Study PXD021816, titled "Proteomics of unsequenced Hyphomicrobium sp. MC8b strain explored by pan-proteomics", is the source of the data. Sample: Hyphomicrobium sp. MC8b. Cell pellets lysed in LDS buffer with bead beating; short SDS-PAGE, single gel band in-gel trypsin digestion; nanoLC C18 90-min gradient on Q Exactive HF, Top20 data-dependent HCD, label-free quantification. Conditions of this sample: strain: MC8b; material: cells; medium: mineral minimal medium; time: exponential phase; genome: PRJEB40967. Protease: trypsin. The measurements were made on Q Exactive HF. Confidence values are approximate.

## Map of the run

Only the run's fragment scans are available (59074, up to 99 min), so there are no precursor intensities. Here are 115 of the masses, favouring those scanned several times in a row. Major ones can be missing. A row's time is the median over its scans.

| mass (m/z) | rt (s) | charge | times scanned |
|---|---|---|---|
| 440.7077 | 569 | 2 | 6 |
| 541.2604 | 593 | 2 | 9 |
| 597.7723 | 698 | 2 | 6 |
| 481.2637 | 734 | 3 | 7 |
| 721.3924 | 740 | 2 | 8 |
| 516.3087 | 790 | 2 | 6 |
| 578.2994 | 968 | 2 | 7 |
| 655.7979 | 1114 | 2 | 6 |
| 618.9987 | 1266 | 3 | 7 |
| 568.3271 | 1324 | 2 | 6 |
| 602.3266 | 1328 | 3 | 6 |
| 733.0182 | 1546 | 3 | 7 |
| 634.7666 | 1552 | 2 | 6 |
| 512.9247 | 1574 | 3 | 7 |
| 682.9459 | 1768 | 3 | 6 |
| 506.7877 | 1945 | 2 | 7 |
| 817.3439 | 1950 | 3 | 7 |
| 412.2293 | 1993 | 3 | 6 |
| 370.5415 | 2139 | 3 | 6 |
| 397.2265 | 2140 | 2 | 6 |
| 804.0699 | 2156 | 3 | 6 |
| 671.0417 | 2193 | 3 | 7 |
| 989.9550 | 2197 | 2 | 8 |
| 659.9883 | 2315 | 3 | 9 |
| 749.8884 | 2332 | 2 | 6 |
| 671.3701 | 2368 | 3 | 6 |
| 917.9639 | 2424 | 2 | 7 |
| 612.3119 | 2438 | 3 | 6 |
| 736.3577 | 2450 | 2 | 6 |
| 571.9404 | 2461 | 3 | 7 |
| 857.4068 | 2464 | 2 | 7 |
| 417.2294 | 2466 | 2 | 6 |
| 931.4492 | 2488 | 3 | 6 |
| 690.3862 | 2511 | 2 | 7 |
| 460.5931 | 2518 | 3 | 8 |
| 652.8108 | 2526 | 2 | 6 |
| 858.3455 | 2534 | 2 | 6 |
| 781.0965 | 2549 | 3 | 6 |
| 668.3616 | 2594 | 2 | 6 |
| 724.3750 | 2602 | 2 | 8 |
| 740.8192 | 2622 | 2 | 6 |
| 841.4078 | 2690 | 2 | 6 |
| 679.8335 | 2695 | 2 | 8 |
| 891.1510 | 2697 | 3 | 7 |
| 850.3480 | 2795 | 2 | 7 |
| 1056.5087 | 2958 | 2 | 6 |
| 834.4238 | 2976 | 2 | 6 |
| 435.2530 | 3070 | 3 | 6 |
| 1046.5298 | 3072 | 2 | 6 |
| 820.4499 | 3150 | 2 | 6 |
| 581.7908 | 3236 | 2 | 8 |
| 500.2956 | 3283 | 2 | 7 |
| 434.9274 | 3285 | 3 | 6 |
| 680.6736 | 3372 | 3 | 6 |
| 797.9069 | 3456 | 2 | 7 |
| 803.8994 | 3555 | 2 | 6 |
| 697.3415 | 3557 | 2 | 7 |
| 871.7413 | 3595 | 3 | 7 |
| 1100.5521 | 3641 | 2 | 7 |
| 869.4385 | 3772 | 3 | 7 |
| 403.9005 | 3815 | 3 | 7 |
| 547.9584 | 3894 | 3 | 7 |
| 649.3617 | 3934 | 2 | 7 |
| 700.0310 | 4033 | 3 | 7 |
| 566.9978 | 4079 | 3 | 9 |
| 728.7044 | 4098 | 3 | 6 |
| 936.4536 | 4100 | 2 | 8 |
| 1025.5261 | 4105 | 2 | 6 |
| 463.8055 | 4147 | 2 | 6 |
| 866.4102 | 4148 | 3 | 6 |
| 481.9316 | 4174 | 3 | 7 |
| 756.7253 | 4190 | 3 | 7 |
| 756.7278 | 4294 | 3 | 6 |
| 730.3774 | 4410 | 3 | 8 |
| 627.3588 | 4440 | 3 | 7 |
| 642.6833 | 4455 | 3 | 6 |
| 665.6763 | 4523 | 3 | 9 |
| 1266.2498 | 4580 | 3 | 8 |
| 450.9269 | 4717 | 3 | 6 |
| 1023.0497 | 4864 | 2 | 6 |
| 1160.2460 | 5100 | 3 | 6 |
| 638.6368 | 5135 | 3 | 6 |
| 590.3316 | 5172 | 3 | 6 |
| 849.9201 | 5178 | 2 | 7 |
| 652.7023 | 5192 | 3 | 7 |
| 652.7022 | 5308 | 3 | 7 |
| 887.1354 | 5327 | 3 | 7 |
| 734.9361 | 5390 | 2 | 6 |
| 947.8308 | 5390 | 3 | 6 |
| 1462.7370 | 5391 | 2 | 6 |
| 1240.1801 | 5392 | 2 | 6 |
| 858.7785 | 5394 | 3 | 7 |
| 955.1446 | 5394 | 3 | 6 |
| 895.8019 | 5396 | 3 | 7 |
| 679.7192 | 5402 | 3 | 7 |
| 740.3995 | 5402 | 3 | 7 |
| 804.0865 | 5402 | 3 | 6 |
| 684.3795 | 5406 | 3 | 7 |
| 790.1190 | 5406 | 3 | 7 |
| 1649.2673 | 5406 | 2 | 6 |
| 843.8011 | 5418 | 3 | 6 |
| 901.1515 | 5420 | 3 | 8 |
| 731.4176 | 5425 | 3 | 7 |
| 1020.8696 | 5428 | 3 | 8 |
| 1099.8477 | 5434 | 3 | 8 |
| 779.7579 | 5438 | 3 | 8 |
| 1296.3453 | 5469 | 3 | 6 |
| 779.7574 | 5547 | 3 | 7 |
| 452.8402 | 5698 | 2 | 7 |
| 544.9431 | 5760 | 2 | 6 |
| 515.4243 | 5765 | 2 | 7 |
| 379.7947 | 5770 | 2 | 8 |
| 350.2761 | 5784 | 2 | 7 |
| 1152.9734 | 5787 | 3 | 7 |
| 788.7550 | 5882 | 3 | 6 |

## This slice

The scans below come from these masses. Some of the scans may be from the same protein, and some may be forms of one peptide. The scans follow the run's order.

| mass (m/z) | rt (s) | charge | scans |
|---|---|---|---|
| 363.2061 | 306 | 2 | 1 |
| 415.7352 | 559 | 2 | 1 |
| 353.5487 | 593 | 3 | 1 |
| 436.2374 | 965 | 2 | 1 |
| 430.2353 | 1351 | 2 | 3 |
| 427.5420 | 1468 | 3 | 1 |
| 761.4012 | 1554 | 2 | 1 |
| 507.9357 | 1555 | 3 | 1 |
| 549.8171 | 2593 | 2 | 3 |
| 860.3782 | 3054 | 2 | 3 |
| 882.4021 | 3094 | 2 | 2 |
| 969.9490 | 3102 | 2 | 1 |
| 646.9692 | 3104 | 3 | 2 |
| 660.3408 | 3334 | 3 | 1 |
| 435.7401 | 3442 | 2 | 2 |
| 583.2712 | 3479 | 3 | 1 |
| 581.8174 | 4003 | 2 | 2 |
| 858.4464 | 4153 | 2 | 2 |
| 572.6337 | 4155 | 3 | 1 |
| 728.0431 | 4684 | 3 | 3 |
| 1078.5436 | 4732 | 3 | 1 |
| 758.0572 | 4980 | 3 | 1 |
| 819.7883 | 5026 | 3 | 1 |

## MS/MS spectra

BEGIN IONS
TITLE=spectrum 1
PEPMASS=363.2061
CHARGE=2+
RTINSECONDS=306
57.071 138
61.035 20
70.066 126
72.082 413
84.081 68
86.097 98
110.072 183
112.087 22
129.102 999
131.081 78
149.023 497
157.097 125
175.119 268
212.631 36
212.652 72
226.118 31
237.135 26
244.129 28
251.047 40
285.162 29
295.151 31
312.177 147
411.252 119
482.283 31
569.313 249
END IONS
Best hit: GVSAVHR
Confidence: 0.98
From: Chitooligosaccharide deacetylase (HYPDE_35518, N0BF76, Hyphomicrobium denitrificans)
Interpreted peaks:
129.102 a2
72.082 V immonium
175.119 y1
569.313 y5
110.072 H immonium
312.177 y2
157.097 b2
226.118 b3-H2O
482.283 y4
295.151 y2-NH3
285.162 y5²⁺
244.129 b3
237.135 internal VH
112.087 R-NH3 immonium

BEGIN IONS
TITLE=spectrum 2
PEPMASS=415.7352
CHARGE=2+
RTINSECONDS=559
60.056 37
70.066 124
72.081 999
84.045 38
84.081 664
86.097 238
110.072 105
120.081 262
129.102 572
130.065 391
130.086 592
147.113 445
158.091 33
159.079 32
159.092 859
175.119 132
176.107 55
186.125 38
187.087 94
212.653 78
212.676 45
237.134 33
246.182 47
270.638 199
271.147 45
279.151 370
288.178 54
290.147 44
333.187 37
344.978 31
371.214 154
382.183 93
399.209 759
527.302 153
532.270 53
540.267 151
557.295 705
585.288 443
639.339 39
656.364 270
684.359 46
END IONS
Best hit: RGGQWVK
Confidence: 0.75
From: Ureidoglycolate lyase (HYPDE_37693, N0BGE7, Hyphomicrobium denitrificans), if the peptide is right
Interpreted peaks:
72.081 V immonium
159.092 W immonium
399.209 b4
557.295 a5
84.081 K-NH3 immonium
130.086 y1-NH3
129.102 y1-H2O
147.113 y1
585.288 b5
656.364 a6
371.214 a4
382.183 b4-NH3
246.182 y2
684.359 b6
84.045 Q-NH3 immonium

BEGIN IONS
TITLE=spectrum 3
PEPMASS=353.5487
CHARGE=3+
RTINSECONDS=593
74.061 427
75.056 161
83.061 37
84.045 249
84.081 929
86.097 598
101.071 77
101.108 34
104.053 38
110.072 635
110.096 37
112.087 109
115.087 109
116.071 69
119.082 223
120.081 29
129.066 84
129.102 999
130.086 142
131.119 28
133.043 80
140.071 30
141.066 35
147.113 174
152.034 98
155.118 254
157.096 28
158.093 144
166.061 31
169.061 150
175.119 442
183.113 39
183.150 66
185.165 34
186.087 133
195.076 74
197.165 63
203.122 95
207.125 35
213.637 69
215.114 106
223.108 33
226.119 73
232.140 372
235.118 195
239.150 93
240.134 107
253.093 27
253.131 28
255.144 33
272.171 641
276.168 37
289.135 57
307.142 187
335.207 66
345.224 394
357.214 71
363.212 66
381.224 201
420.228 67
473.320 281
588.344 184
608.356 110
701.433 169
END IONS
Best hit: TQKLDKLGR
Confidence: 0.99
From: Small ribosomal subunit protein uS9 (rpsI, N0B3F2, Hyphomicrobium denitrificans)
Interpreted peaks:
84.081 K-NH3 immonium
86.097 L/I immonium
175.119 y1
74.061 a1
345.224 y3
232.140 y2
473.320 y4
84.045 Q-NH3 immonium
588.344 y5
701.433 y6
158.093 y1-NH3
112.087 R-NH3 immonium
215.114 y2-NH3
101.071 Q immonium
357.214 internal KLD
101.108 K immonium

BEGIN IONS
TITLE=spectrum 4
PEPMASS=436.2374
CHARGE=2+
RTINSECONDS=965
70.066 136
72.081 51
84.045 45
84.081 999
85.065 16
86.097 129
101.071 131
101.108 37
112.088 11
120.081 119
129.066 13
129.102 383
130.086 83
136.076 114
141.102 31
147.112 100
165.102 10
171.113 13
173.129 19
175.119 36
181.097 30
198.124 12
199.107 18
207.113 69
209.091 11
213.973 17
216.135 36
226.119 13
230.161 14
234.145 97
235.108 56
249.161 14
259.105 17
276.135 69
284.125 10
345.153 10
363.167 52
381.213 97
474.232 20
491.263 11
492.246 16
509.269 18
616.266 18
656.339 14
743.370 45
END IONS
Best hit: KSFQFSK
Confidence: 0.99
From: Small ribosomal subunit protein uS9 (rpsI, N0B3F2, Hyphomicrobium denitrificans)
Interpreted peaks:
84.081 K-NH3 immonium
129.102 y1-H2O
101.071 Q immonium
120.081 F immonium
147.112 y1
234.145 y2
381.213 y3
130.086 y1-NH3
363.167 internal SFQ
84.045 Q-NH3 immonium
743.370 y6
101.108 a1
216.135 b2
474.232 b4-NH3
199.107 b2-NH3
509.269 y4
492.246 y4-NH3
656.339 y5
198.124 b2-H2O
491.263 b4
345.153 internal SFQ-H2O

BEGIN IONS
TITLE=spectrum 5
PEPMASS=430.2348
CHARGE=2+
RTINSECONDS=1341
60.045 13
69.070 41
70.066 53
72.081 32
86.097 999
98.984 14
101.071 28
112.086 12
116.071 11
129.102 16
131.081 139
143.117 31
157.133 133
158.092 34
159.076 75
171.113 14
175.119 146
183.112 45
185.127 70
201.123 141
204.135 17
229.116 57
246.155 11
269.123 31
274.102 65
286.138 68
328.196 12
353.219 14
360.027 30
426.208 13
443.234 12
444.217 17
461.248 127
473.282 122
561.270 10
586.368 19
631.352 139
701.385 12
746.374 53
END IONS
Best hit: IDGLGTQR
Confidence: 0.85
From: Ureidoglycolate lyase (HYPDE_37693, N0BGE7, Hyphomicrobium denitrificans)
Interpreted peaks:
86.097 L/I immonium
175.119 y1
201.123 a2
131.081 internal GT-CO
631.352 y6
461.248 y4
159.076 internal GT
286.138 b3
229.116 b2
746.374 y7
158.092 y1-NH3
143.117 internal GL-CO
101.071 Q immonium
444.217 y4-NH3
171.113 internal GL
443.234 y4-H2O
112.086 R-NH3 immonium

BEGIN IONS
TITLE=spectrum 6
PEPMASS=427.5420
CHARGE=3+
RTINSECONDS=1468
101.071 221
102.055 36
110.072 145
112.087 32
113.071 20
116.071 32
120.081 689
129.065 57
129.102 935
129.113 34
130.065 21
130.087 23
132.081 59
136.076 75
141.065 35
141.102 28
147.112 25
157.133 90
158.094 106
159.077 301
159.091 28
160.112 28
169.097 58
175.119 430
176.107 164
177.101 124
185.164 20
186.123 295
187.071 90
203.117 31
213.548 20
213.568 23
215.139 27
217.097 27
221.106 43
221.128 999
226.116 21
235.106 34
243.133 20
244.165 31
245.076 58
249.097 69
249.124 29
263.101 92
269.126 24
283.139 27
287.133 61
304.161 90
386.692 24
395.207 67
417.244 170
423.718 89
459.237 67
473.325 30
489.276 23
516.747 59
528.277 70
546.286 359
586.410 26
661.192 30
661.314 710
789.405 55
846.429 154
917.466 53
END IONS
Best hit: TFDDGKAEIER
Confidence: 0.99
From: Chitooligosaccharide deacetylase (HYPDE_35518, N0BF76, Hyphomicrobium denitrificans)
Interpreted peaks:
221.128 a2
120.081 F immonium
175.119 y1
546.286 y4
186.123 internal GK
417.244 y3
158.094 y1-NH3
263.101 internal FD
304.161 y2
528.277 y4-H2O
459.237 y8²⁺
287.133 y2-NH3
516.747 y9²⁺
917.466 y8
102.055 E immonium
129.113 R immonium
235.106 internal FD-CO
112.087 R-NH3 immonium
249.124 b2
215.139 internal EI-CO
243.133 internal EI

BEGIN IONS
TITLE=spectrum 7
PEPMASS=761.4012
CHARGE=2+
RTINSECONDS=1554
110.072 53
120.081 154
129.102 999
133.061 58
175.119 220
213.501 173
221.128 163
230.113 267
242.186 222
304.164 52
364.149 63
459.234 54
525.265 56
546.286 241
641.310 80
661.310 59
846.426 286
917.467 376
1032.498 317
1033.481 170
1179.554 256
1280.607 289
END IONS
Against scan 6, the neutral mass is about 241.18 Da heavier. The peaks in common include scan 6's y1, y2, y4, y8 and y8²⁺.
Best hit: LKTFDDGKAEIER
Confidence: 0.99
From: Chitooligosaccharide deacetylase (HYPDE_35518, N0BF76, Hyphomicrobium denitrificans)
Interpreted peaks:
917.467 y8
1032.498 y9
1280.607 y11
1179.554 y10
546.286 y4
242.186 b2
175.119 y1
120.081 F immonium
364.149 internal TFD
459.234 y8²⁺
304.164 y2

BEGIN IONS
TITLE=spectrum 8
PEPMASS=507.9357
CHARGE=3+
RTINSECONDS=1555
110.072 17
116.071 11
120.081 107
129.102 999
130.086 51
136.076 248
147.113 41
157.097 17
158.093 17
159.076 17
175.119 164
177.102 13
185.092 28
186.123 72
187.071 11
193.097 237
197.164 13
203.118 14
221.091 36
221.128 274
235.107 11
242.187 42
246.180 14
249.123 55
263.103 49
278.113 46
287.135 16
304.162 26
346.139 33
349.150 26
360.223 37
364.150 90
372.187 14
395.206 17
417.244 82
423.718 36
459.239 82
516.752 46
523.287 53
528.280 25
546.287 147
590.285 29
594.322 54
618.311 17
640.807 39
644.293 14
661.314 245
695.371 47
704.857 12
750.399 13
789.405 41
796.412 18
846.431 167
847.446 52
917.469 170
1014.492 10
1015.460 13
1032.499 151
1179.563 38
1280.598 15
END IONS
The same neutral mass as scan 7, at another charge and at about the same time. Recurring here: that scan's y1, y2, y4, y8, y8²⁺, y9, y10 and y11.
Best hit: LKTFDDGKAEIER
Confidence: 0.99
From: Chitooligosaccharide deacetylase (HYPDE_35518, N0BF76, Hyphomicrobium denitrificans)
Interpreted peaks:
917.469 y8
175.119 y1
1032.499 y9
546.287 y4
120.081 F immonium
364.150 internal TFD
459.239 y8²⁺
417.244 y3
516.752 y9²⁺
242.187 b2
640.807 y11²⁺
1179.563 y10
346.139 internal TFD-H2O
590.285 y10²⁺
304.162 y2
528.280 y4-H2O
158.093 y1-NH3
287.135 y2-NH3
1280.598 y11
372.187 internal DGKA
1015.460 y9-NH3
704.857 y12²⁺
1014.492 y9-H2O

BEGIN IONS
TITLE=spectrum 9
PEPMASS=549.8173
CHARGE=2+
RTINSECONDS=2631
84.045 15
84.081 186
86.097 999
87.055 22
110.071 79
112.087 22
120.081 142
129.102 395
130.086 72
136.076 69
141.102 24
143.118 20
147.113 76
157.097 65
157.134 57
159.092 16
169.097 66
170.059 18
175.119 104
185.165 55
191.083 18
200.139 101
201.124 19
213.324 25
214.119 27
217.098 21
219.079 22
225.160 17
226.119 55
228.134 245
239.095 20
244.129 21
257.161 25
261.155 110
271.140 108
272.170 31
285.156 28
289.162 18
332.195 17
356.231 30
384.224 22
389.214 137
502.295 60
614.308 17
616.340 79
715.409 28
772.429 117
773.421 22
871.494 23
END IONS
Best hit: GGIVGVNIGANK
Confidence: 0.99
From: Dihydroorotate dehydrogenase (quinone) (pyrD, A0A1I7MXQ3, Hyphomicrobium facile)
Interpreted peaks:
86.097 L/I immonium
129.102 y1-H2O
228.134 b3
84.081 K-NH3 immonium
389.214 y4
772.429 y8
261.155 y2
271.140 internal GVN
200.139 a3
616.340 y6
147.113 y1
130.086 y1-NH3
157.097 internal VG
502.295 y5
356.231 a5
715.409 y7
285.156 internal NIG
214.119 internal VN
871.494 y9
384.224 b5
87.055 a2
244.129 y2-NH3
332.195 y3

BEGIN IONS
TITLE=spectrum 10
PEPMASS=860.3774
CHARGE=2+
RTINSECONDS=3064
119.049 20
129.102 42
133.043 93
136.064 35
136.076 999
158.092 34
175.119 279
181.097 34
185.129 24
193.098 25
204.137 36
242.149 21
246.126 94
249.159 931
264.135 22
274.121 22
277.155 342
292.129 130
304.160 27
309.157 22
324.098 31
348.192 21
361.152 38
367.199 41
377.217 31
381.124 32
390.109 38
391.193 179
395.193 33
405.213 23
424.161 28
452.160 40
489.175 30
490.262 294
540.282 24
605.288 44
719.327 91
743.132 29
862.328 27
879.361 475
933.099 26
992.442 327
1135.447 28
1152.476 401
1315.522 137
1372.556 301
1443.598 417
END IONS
Best hit: YIAGYC(+57.02)IC(+57.02)NDVSER
Confidence: 0.99
From: Ureidoglycolate lyase (HYPDE_37693, N0BGE7, Hyphomicrobium denitrificans)
Interpreted peaks:
136.076 Y immonium
249.159 a2
879.361 y7
1443.598 y12
1152.476 y9
277.155 b2
992.442 y8
1372.556 y11
490.262 y4
175.119 y1
391.193 y3
292.129 internal AGY
246.126 internal C(+57.02)I-CO
133.043 C(cam) immonium
719.327 y6
605.288 y5
452.160 internal AGYC(+57.02)
390.109 internal C(+57.02)ND
158.092 y1-NH3
381.124 internal GYC(+57.02)
377.217 a4
324.098 internal YC(+57.02)
489.175 internal C(+57.02)NDV
1135.447 y9-NH3
862.328 y7-NH3
304.160 y2
185.129 internal IA
405.213 b4
274.121 internal C(+57.02)I
348.192 b3
242.149 internal IAG

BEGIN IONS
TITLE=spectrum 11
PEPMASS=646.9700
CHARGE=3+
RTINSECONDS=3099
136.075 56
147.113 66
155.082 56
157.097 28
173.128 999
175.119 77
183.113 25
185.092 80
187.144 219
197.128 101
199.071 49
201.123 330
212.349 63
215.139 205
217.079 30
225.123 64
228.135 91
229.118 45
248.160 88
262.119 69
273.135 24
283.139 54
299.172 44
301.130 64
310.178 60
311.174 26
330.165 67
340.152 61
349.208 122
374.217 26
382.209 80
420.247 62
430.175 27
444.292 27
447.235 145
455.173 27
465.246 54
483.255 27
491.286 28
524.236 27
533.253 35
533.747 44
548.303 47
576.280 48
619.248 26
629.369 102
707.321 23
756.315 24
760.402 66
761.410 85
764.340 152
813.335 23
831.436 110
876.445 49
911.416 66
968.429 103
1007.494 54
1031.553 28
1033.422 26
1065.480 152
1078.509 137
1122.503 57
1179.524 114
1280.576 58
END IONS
Best hit: TVEIDTTGGPGFGMEHYK
Confidence: 0.99
From: Chitooligosaccharide deacetylase (HYPDE_35518, N0BF76, Hyphomicrobium denitrificans)
Interpreted peaks:
173.128 a2
201.123 b2
764.340 y6
1065.480 y9
447.235 y3
1179.524 y11
968.429 y8
262.119 internal GFG
330.165 b3
911.416 y7
147.113 y1
301.130 internal HY
310.178 y2
1280.576 y12
1122.503 y10
136.075 Y immonium
155.082 internal GP
576.280 y4
229.118 internal VE
533.253 y9²⁺
455.173 internal GMEH
430.175 internal EHY
524.236 y9-H2O²⁺
183.113 b2-H2O
273.135 internal HY-CO
707.321 y5

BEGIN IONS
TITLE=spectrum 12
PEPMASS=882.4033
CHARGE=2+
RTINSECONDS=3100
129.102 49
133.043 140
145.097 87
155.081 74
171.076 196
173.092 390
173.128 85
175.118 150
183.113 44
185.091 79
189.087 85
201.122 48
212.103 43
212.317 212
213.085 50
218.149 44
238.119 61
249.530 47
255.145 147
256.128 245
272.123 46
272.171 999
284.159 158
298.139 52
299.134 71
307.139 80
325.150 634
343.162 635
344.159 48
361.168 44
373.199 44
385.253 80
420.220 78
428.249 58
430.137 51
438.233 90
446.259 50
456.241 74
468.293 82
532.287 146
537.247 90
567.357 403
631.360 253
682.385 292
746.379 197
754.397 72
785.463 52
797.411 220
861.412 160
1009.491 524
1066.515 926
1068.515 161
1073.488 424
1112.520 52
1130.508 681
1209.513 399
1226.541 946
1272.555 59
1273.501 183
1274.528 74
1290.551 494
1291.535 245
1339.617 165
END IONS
Best hit: ATTSIC(+57.02)GPDDDVM(+15.99)IPR
Confidence: 0.99
From: Ureidoglycolate lyase (HYPDE_37693, N0BGE7, Hyphomicrobium denitrificans)
Interpreted peaks:
272.171 y2
1226.541 y11-CH4SO
1066.515 y10-CH4SO
1130.508 y10
343.162 b4-H2O
1009.491 y9-CH4SO
1290.551 y11
1073.488 y9
567.357 y5-CH4SO
173.092 b2
682.385 y6-CH4SO
631.360 y5
256.128 b3-H2O
797.411 y7-CH4SO
746.379 y6
171.076 internal TS-H2O
1273.501 y11-NH3
1339.617 y12-CH4SO
861.412 y7
175.118 y1
255.145 y2-NH3
532.287 y4
133.043 C(cam) immonium
537.247 y9²⁺
145.097 a2
189.087 internal TS
173.128 internal SI-CO
468.293 y4-CH4SO
385.253 y3
185.091 internal PD-CO
456.241 b5-H2O
155.081 b2-H2O
1112.520 y10-H2O
430.137 internal C(+57.02)GPD
213.085 internal PD
201.122 internal SI
361.168 b4
183.113 internal SI-H2O

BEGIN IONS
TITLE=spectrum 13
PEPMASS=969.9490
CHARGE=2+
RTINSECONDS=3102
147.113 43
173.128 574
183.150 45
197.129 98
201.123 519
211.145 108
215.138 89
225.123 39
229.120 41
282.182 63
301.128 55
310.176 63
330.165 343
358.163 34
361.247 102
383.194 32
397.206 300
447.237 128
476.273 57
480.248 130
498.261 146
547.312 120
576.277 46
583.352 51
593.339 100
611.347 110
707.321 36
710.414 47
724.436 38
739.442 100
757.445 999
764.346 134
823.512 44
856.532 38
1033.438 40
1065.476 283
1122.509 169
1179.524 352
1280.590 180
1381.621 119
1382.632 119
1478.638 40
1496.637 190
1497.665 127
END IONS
The same neutral mass as scan 11, in a different charge state and at about the same time. The peaks in common include that scan's y3, y4, y5, y6, y9, y10, y11 and y12.
Best hit: TVEIDTTGGPGFGMEHYK
Confidence: 0.99
From: Chitooligosaccharide deacetylase (HYPDE_35518, N0BF76, Hyphomicrobium denitrificans)
Interpreted peaks:
173.128 a2
201.123 b2
1179.524 y11
330.165 b3
1065.476 y9
1496.637 y14
1280.590 y12
1122.509 y10
764.346 y6
447.237 y3
1381.621 y13
1382.632 y13 13C
310.176 y2
301.128 internal HY
576.277 y4
147.113 y1
229.120 internal VE
1478.638 y14-H2O
707.321 y5
358.163 internal EID

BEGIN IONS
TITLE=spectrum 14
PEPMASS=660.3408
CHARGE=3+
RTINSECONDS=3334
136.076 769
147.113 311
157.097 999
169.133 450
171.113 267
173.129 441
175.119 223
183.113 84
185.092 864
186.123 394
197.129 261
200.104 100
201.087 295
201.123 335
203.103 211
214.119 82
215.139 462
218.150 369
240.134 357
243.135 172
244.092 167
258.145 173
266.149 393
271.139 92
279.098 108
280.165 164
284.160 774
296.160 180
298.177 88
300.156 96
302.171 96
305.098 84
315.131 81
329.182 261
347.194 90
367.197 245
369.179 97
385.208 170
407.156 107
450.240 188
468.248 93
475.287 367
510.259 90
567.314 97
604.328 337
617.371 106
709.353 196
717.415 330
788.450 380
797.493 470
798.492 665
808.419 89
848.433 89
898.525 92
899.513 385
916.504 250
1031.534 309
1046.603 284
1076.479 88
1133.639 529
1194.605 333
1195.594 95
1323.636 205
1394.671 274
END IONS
Best hit: APLTTVAEYDQAIEKEAK as its M+2 isotope
Confidence: 0.90
From: a variant or close relative of Chitooligosaccharide deacetylase (HYPDE_35518, N0BF76, Hyphomicrobium denitrificans)
Interpreted peaks:
284.160 internal TTV-H2O
136.076 Y immonium
788.450 y7
218.150 y2
475.287 y4
604.328 y5
201.123 y2-NH3
1194.605 y10
717.415 y6
147.113 y1
1031.534 y9
1394.671 y12
329.182 y3-H2O
916.504 y8
1323.636 y11
450.240 y8-NH3²⁺
407.156 internal YDQ
300.156 internal VAE
302.171 internal TTV
347.194 y3
848.433 y15²⁺
315.131 internal DQA

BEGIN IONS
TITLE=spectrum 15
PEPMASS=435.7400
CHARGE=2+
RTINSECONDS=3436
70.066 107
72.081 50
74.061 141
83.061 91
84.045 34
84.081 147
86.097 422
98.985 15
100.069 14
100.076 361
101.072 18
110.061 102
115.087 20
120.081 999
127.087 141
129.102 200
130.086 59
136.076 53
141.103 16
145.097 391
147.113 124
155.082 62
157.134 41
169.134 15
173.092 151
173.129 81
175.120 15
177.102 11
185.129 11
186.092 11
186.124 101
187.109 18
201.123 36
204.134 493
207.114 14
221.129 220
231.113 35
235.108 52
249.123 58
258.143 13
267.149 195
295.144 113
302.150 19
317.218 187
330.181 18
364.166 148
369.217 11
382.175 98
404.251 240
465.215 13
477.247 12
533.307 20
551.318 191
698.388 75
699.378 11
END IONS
Best hit: ATFFSIGK
Confidence: 0.99
From: Chitooligosaccharide deacetylase (HYPDE_35518, N0BF76, Hyphomicrobium denitrificans)
Interpreted peaks:
120.081 F immonium
204.134 y2
86.097 L/I immonium
145.097 a2
404.251 y4
221.129 internal TF-CO
129.102 y1-H2O
267.149 internal FF-CO
551.318 y5
317.218 y3
173.092 b2
364.166 internal FFS-H2O
84.081 K-NH3 immonium
74.061 T immonium
147.113 y1
295.144 internal FF
186.124 y2-H2O
382.175 internal FFS
173.129 internal SI-CO
698.388 y6
155.082 b2-H2O
130.086 y1-NH3
249.123 internal TF
235.108 internal FS
201.123 internal SI
231.113 internal TF-H2O
533.307 y5-H2O
302.150 b3-H2O
187.109 y2-NH3
207.114 internal FS-CO
258.143 internal SIG

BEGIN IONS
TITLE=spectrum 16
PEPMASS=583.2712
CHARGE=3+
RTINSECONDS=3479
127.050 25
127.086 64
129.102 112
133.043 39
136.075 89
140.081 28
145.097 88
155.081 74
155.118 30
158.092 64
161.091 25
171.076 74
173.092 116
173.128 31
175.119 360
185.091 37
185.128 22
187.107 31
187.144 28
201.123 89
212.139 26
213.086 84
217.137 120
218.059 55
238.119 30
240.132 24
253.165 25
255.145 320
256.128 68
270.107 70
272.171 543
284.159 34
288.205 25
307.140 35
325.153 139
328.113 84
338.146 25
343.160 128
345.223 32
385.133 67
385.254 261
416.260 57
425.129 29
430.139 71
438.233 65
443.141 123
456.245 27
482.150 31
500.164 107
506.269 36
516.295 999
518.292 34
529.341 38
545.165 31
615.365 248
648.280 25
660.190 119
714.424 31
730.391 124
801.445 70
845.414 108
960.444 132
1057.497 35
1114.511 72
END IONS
Compared with scan 12, this peptide measures about 16.00 Da lighter. Shared peaks include that scan's b2, y1, y2 and y3. Shifted by that mass: scan 12's y4 to 516.295, y5 to 615.365, y6 to 730.391, y7 to 845.414, y9 to 1057.497.
Best hit: ATTSIC(+57.02)GPDDDVMIPR
Confidence: 0.99
From: Ureidoglycolate lyase (HYPDE_37693, N0BGE7, Hyphomicrobium denitrificans)
Interpreted peaks:
516.295 y4
272.171 y2
175.119 y1
255.145 y2-NH3
385.254 y3
615.365 y5
960.444 y8
343.160 b4-H2O
730.391 y6
443.141 internal PDDD
173.092 b2
845.414 y7
201.123 internal SI
145.097 a2
213.086 internal PD
328.113 internal PDD
155.081 b2-H2O
1114.511 y10
430.139 internal C(+57.02)GPD
270.107 internal GPD
256.128 b3-H2O
385.133 internal GPDD
158.092 y1-NH3
218.059 internal C(+57.02)G
133.043 C(cam) immonium
185.091 internal PD-CO
1057.497 y9
173.128 internal SI-CO
456.245 b5-H2O

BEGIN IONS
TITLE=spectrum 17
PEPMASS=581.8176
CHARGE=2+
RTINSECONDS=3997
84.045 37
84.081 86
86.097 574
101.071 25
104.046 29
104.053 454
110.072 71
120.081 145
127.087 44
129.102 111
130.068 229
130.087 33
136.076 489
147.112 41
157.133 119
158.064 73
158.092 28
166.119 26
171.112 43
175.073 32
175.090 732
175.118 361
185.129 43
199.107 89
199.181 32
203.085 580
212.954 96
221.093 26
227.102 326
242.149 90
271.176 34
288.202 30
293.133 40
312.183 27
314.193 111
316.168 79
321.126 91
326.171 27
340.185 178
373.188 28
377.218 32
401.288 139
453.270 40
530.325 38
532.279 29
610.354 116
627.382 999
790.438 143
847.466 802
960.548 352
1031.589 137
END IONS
Best hit: MALGYPEIIR
Confidence: 0.99
From: Chitooligosaccharide deacetylase (HYPDE_35518, N0BF76, Hyphomicrobium denitrificans)
Interpreted peaks:
627.382 y5
847.466 y7
175.090 a2
203.085 b2
86.097 L/I immonium
136.076 Y immonium
104.053 M immonium
175.118 y1
960.548 y8
227.102 internal PE
340.185 internal PEI
790.438 y6
401.288 y3
1031.589 y9
157.133 internal AL-CO
610.354 y5-NH3
314.193 y5²⁺
242.149 internal ALG
199.107 internal PE-CO
316.168 b3
171.112 internal LG
185.129 internal AL
453.270 internal PEII
530.325 y4
84.045 E-H2O immonium
271.176 y2-NH3
288.202 y2
373.188 b4
158.092 y1-NH3
221.093 internal GY

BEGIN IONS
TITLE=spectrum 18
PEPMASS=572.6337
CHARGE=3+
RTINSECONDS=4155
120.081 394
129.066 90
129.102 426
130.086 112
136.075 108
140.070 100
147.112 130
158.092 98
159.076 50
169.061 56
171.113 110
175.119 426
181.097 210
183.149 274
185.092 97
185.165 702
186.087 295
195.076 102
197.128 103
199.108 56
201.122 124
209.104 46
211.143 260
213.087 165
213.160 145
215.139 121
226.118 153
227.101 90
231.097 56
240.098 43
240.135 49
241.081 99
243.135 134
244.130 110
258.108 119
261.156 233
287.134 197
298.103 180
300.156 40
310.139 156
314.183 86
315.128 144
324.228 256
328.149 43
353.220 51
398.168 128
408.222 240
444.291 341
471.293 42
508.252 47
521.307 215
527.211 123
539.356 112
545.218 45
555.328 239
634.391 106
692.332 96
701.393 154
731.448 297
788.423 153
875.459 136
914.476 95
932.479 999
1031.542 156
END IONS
Best hit: ETGQEIPTEPILFNK
Confidence: 0.99
From: Ureidoglycolate lyase (HYPDE_37693, N0BGE7, Hyphomicrobium denitrificans)
Interpreted peaks:
129.102 y1-H2O
120.081 F immonium
731.448 y6
324.228 internal PIL
408.222 y3
261.156 y2
521.307 y4
287.134 internal TGQ
213.087 b2-H2O
310.139 internal PTE-H2O
315.128 internal GQE
147.112 y1
398.168 b4-H2O
527.211 b5-H2O
130.086 y1-NH3
244.130 y2-NH3
634.391 y5
231.097 b2
545.218 b5
328.149 internal PTE
471.293 internal PILF

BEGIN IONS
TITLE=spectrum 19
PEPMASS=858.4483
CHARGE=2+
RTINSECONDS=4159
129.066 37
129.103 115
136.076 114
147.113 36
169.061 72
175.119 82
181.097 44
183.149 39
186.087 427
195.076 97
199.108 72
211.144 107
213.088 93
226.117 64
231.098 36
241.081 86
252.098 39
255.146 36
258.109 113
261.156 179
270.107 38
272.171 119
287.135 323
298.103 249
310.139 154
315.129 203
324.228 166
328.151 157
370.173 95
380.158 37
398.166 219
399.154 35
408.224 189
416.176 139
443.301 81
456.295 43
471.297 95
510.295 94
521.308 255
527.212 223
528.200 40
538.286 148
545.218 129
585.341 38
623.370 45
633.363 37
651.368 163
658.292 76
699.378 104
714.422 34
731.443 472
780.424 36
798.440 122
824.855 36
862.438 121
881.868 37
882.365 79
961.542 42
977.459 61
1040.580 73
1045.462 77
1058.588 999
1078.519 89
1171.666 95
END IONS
Same neutral mass as scan 18, at another charge and at about the same time. The peaks in common include that scan's b2, b5, y1, y2, y3, y4 and y6.
Best hit: ETGQEIPTEPILFNK
Confidence: 0.99
From: Ureidoglycolate lyase (HYPDE_37693, N0BGE7, Hyphomicrobium denitrificans)
Interpreted peaks:
1058.588 y9
731.443 y6
186.087 internal GQ
287.135 internal TGQ
521.308 y4
527.212 b5-H2O
398.166 b4-H2O
315.129 internal GQE
408.224 y3
261.156 y2
324.228 internal PIL
651.368 internal PTEPIL
328.151 internal PTE
310.139 internal PTE-H2O
538.286 internal PTEPI
416.176 b4
545.218 b5
129.103 y1-H2O
258.109 internal QE
211.144 internal IP
471.297 internal PILF
1171.666 y10
213.088 b2-H2O
1040.580 y9-H2O
199.108 internal PT
181.097 internal PT-H2O
961.542 y8
528.200 b5-NH3
183.149 internal IP-CO
585.341 internal PILFN
270.107 b3-H2O
147.113 y1
231.098 b2
399.154 b4-NH3
714.422 y6-NH3

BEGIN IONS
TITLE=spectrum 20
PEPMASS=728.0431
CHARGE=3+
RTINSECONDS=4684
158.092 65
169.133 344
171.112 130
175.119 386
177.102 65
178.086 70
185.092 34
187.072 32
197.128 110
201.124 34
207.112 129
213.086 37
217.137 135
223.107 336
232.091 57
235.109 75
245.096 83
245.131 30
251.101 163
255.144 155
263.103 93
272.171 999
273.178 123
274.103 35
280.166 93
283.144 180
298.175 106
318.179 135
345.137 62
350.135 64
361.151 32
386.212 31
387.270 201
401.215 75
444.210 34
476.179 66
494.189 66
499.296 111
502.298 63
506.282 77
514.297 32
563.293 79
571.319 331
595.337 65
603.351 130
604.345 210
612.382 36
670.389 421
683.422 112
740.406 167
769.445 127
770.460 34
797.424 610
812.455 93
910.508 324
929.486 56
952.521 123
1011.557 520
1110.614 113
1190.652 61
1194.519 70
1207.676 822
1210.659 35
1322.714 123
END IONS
Best hit: IGFYSGSFDPVTLGHTDVIR as its M+1 isotope
Confidence: 0.90
From: Phosphopantetheine adenylyltransferase (coaD, A0A1I7N2T4, Hyphomicrobium facile)
Interpreted peaks:
1207.676 y11
797.424 y7
1011.557 y9
175.119 y1
169.133 internal PV-CO
223.107 internal YS-CO
910.508 y8
604.345 y11²⁺
387.270 y3
740.406 y6
251.101 internal YS
318.179 b3
171.112 b2
207.112 internal SF-CO
1322.714 y12
197.128 internal PV
298.175 internal PVT
263.103 internal FD
280.166 internal PVT-H2O
506.282 y9²⁺
235.109 internal SF
158.092 y1-NH3
595.337 y11-H2O²⁺
350.135 internal SFD
502.298 y4
1190.652 y11-NH3
232.091 internal SGS
213.086 internal DP
185.092 internal DP-CO
201.124 internal VT

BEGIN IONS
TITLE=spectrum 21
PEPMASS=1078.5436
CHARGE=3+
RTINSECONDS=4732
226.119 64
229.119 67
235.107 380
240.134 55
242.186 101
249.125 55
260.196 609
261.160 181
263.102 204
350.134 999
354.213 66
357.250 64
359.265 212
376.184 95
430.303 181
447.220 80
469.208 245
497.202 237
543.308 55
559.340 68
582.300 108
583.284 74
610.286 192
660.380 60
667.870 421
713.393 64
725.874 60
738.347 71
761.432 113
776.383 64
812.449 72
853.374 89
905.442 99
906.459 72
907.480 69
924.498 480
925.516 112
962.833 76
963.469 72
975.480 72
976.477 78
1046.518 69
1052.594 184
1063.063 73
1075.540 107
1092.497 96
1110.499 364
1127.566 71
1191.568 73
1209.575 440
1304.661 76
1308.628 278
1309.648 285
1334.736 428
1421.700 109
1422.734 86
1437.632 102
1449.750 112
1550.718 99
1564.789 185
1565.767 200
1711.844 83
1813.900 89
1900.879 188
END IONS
Best hit: unknown

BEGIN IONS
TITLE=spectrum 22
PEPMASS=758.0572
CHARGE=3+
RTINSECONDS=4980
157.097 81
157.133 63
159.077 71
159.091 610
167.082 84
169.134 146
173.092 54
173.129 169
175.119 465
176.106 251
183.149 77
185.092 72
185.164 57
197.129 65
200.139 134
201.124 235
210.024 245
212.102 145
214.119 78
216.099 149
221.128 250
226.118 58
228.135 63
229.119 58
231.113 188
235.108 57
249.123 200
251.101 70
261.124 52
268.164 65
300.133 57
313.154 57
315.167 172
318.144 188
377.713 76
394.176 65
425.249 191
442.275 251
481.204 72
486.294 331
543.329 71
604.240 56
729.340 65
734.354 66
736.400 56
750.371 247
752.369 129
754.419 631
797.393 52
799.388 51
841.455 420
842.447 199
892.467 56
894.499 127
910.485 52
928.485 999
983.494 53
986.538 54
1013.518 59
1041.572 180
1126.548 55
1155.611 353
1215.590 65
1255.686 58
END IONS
Best hit: FNSVASYFTVNISSPNTPGLR as its M+1 isotope
Confidence: 0.85
From: Dihydroorotate dehydrogenase (quinone) (pyrD, A0A1I7MXQ3, Hyphomicrobium facile)
Interpreted peaks:
928.485 y9
754.419 y7
175.119 y1
841.455 y8
1155.611 y11
442.275 y4
425.249 y4-NH3
1041.572 y10
315.167 internal TVN
377.713 y7²⁺
543.329 y5
268.164 internal PGL
313.154 internal PNT
736.400 y7-H2O
910.485 y9-H2O

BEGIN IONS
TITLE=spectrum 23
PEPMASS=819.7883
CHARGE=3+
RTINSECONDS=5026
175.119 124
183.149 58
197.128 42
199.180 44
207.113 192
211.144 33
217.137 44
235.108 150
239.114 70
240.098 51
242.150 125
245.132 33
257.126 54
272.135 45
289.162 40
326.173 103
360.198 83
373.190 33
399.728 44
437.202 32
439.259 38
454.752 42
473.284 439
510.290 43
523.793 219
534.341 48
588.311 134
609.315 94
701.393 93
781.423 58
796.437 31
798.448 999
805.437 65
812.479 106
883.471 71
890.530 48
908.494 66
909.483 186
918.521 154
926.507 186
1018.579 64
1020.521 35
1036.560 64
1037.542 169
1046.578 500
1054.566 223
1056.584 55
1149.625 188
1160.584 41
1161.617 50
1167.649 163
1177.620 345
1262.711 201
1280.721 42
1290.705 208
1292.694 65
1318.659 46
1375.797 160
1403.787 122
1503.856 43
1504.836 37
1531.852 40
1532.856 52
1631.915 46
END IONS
Best hit: AYFARPVLQMLLQQPLN(+0.98)LANR
Confidence: 0.50
Not ruled out: AYFARPVLQMLLQQPLN(+0.98)IANR [0.50]
From: Small ribosomal subunit protein uS9 (rpsI, N0B3F2, Hyphomicrobium denitrificans)
Interpreted peaks for the first candidate:
798.448 y7
1046.578 b9
473.284 y4
1177.620 b10
1054.566 y9
523.793 b9²⁺
1290.705 b11
1262.711 a11
207.113 a2
1149.625 a10
926.507 y8
909.483 y8-NH3
1037.542 y9-NH3
1167.649 y10
1375.797 a12
918.521 b8
235.108 b2
588.311 y5
242.150 internal LQ
175.119 y1
1403.787 b12
326.173 internal PLN(+0.98)
609.315 b5
701.393 y6
360.198 y3
805.437 b7
1018.579 a9
183.149 internal PL-CO
781.423 y7-NH3
257.126 internal QQ
1532.856 b13 13C
890.530 a8
272.135 y2-NH3
217.137 internal ML-CO
399.728 y7²⁺
510.290 internal PLN(+0.98)LA
1503.856 a13
197.128 internal PV
1160.584 b10-NH3
1531.852 b13
289.162 y2
439.259 internal PLN(+0.98)L
373.190 internal LQM
211.144 internal PL
245.132 internal ML

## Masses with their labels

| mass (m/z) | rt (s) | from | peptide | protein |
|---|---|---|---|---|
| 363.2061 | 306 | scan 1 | GVSAVHR | Chitooligosaccharide deacetylase (N0BF76) |
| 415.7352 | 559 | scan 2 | RGGQWVK (uncertain) | Ureidoglycolate lyase (N0BGE7), if the peptide is right |
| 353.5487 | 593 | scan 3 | TQKLDKLGR | rpsI |
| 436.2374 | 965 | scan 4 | KSFQFSK | rpsI |
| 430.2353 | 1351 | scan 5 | IDGLGTQR | Ureidoglycolate lyase (N0BGE7) |
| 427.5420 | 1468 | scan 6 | TFDDGKAEIER | Chitooligosaccharide deacetylase (N0BF76) |
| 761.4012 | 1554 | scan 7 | LKTFDDGKAEIER | Chitooligosaccharide deacetylase (N0BF76) |
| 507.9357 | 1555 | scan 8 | LKTFDDGKAEIER | Chitooligosaccharide deacetylase (N0BF76) |
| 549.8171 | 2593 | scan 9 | GGIVGVNIGANK | pyrD |
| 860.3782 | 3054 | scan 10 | YIAGYC(+57.02)IC(+57.02)NDVSER | Ureidoglycolate lyase (N0BGE7) |
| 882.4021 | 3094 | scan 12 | ATTSIC(+57.02)GPDDDVM(+15.99)IPR | Ureidoglycolate lyase (N0BGE7) |
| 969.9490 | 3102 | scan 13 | TVEIDTTGGPGFGMEHYK | Chitooligosaccharide deacetylase (N0BF76) |
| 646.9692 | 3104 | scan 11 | TVEIDTTGGPGFGMEHYK | Chitooligosaccharide deacetylase (N0BF76) |
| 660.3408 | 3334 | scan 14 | APLTTVAEYDQAIEKEAK as its M+2 isotope | a variant or close relative of Chitooligosaccharide deacetylase (N0BF76) |
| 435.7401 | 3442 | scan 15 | ATFFSIGK | Chitooligosaccharide deacetylase (N0BF76) |
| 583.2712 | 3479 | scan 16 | ATTSIC(+57.02)GPDDDVMIPR | Ureidoglycolate lyase (N0BGE7) |
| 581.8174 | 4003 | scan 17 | MALGYPEIIR | Chitooligosaccharide deacetylase (N0BF76) |
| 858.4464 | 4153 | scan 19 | ETGQEIPTEPILFNK | Ureidoglycolate lyase (N0BGE7) |
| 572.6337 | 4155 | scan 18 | ETGQEIPTEPILFNK | Ureidoglycolate lyase (N0BGE7) |
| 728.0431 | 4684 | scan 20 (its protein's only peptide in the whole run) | IGFYSGSFDPVTLGHTDVIR as its M+1 isotope | coaD (rests on one peptide) |
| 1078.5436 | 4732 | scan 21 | unknown | - |
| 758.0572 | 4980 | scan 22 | FNSVASYFTVNISSPNTPGLR as its M+1 isotope | pyrD |
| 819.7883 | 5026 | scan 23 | AYFARPVLQMLLQQPLN(+0.98)LANR (I or L uncertain) | rpsI |

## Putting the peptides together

- Scans 1, 6, 7, 8, 11, 13, 14, 15 and 17: 7 peptides of Chitooligosaccharide deacetylase (HYPDE_35518, N0BF76, Hyphomicrobium denitrificans) or of its close relatives.
- Scans 3, 4 and 23: 3 peptides of Small ribosomal subunit protein uS9 (rpsI, N0B3F2, Hyphomicrobium denitrificans). These scans cover residues 26-34, 66-86 and 152-158 of its 159 residues.
- Scans 5, 10, 12, 16, 18 and 19: 4 peptides of Ureidoglycolate lyase (HYPDE_37693, N0BGE7, Hyphomicrobium denitrificans). These scans cover residues 86-116, 146-159 and 267-274 of its 282 residues. Scan 2 may belong here too.
- Scans 9 and 22: 2 peptides of Dihydroorotate dehydrogenase (quinone) (pyrD, A0A1I7MXQ3, Hyphomicrobium facile). These scans cover residues 134-145 and 161-181 of its 362 residues.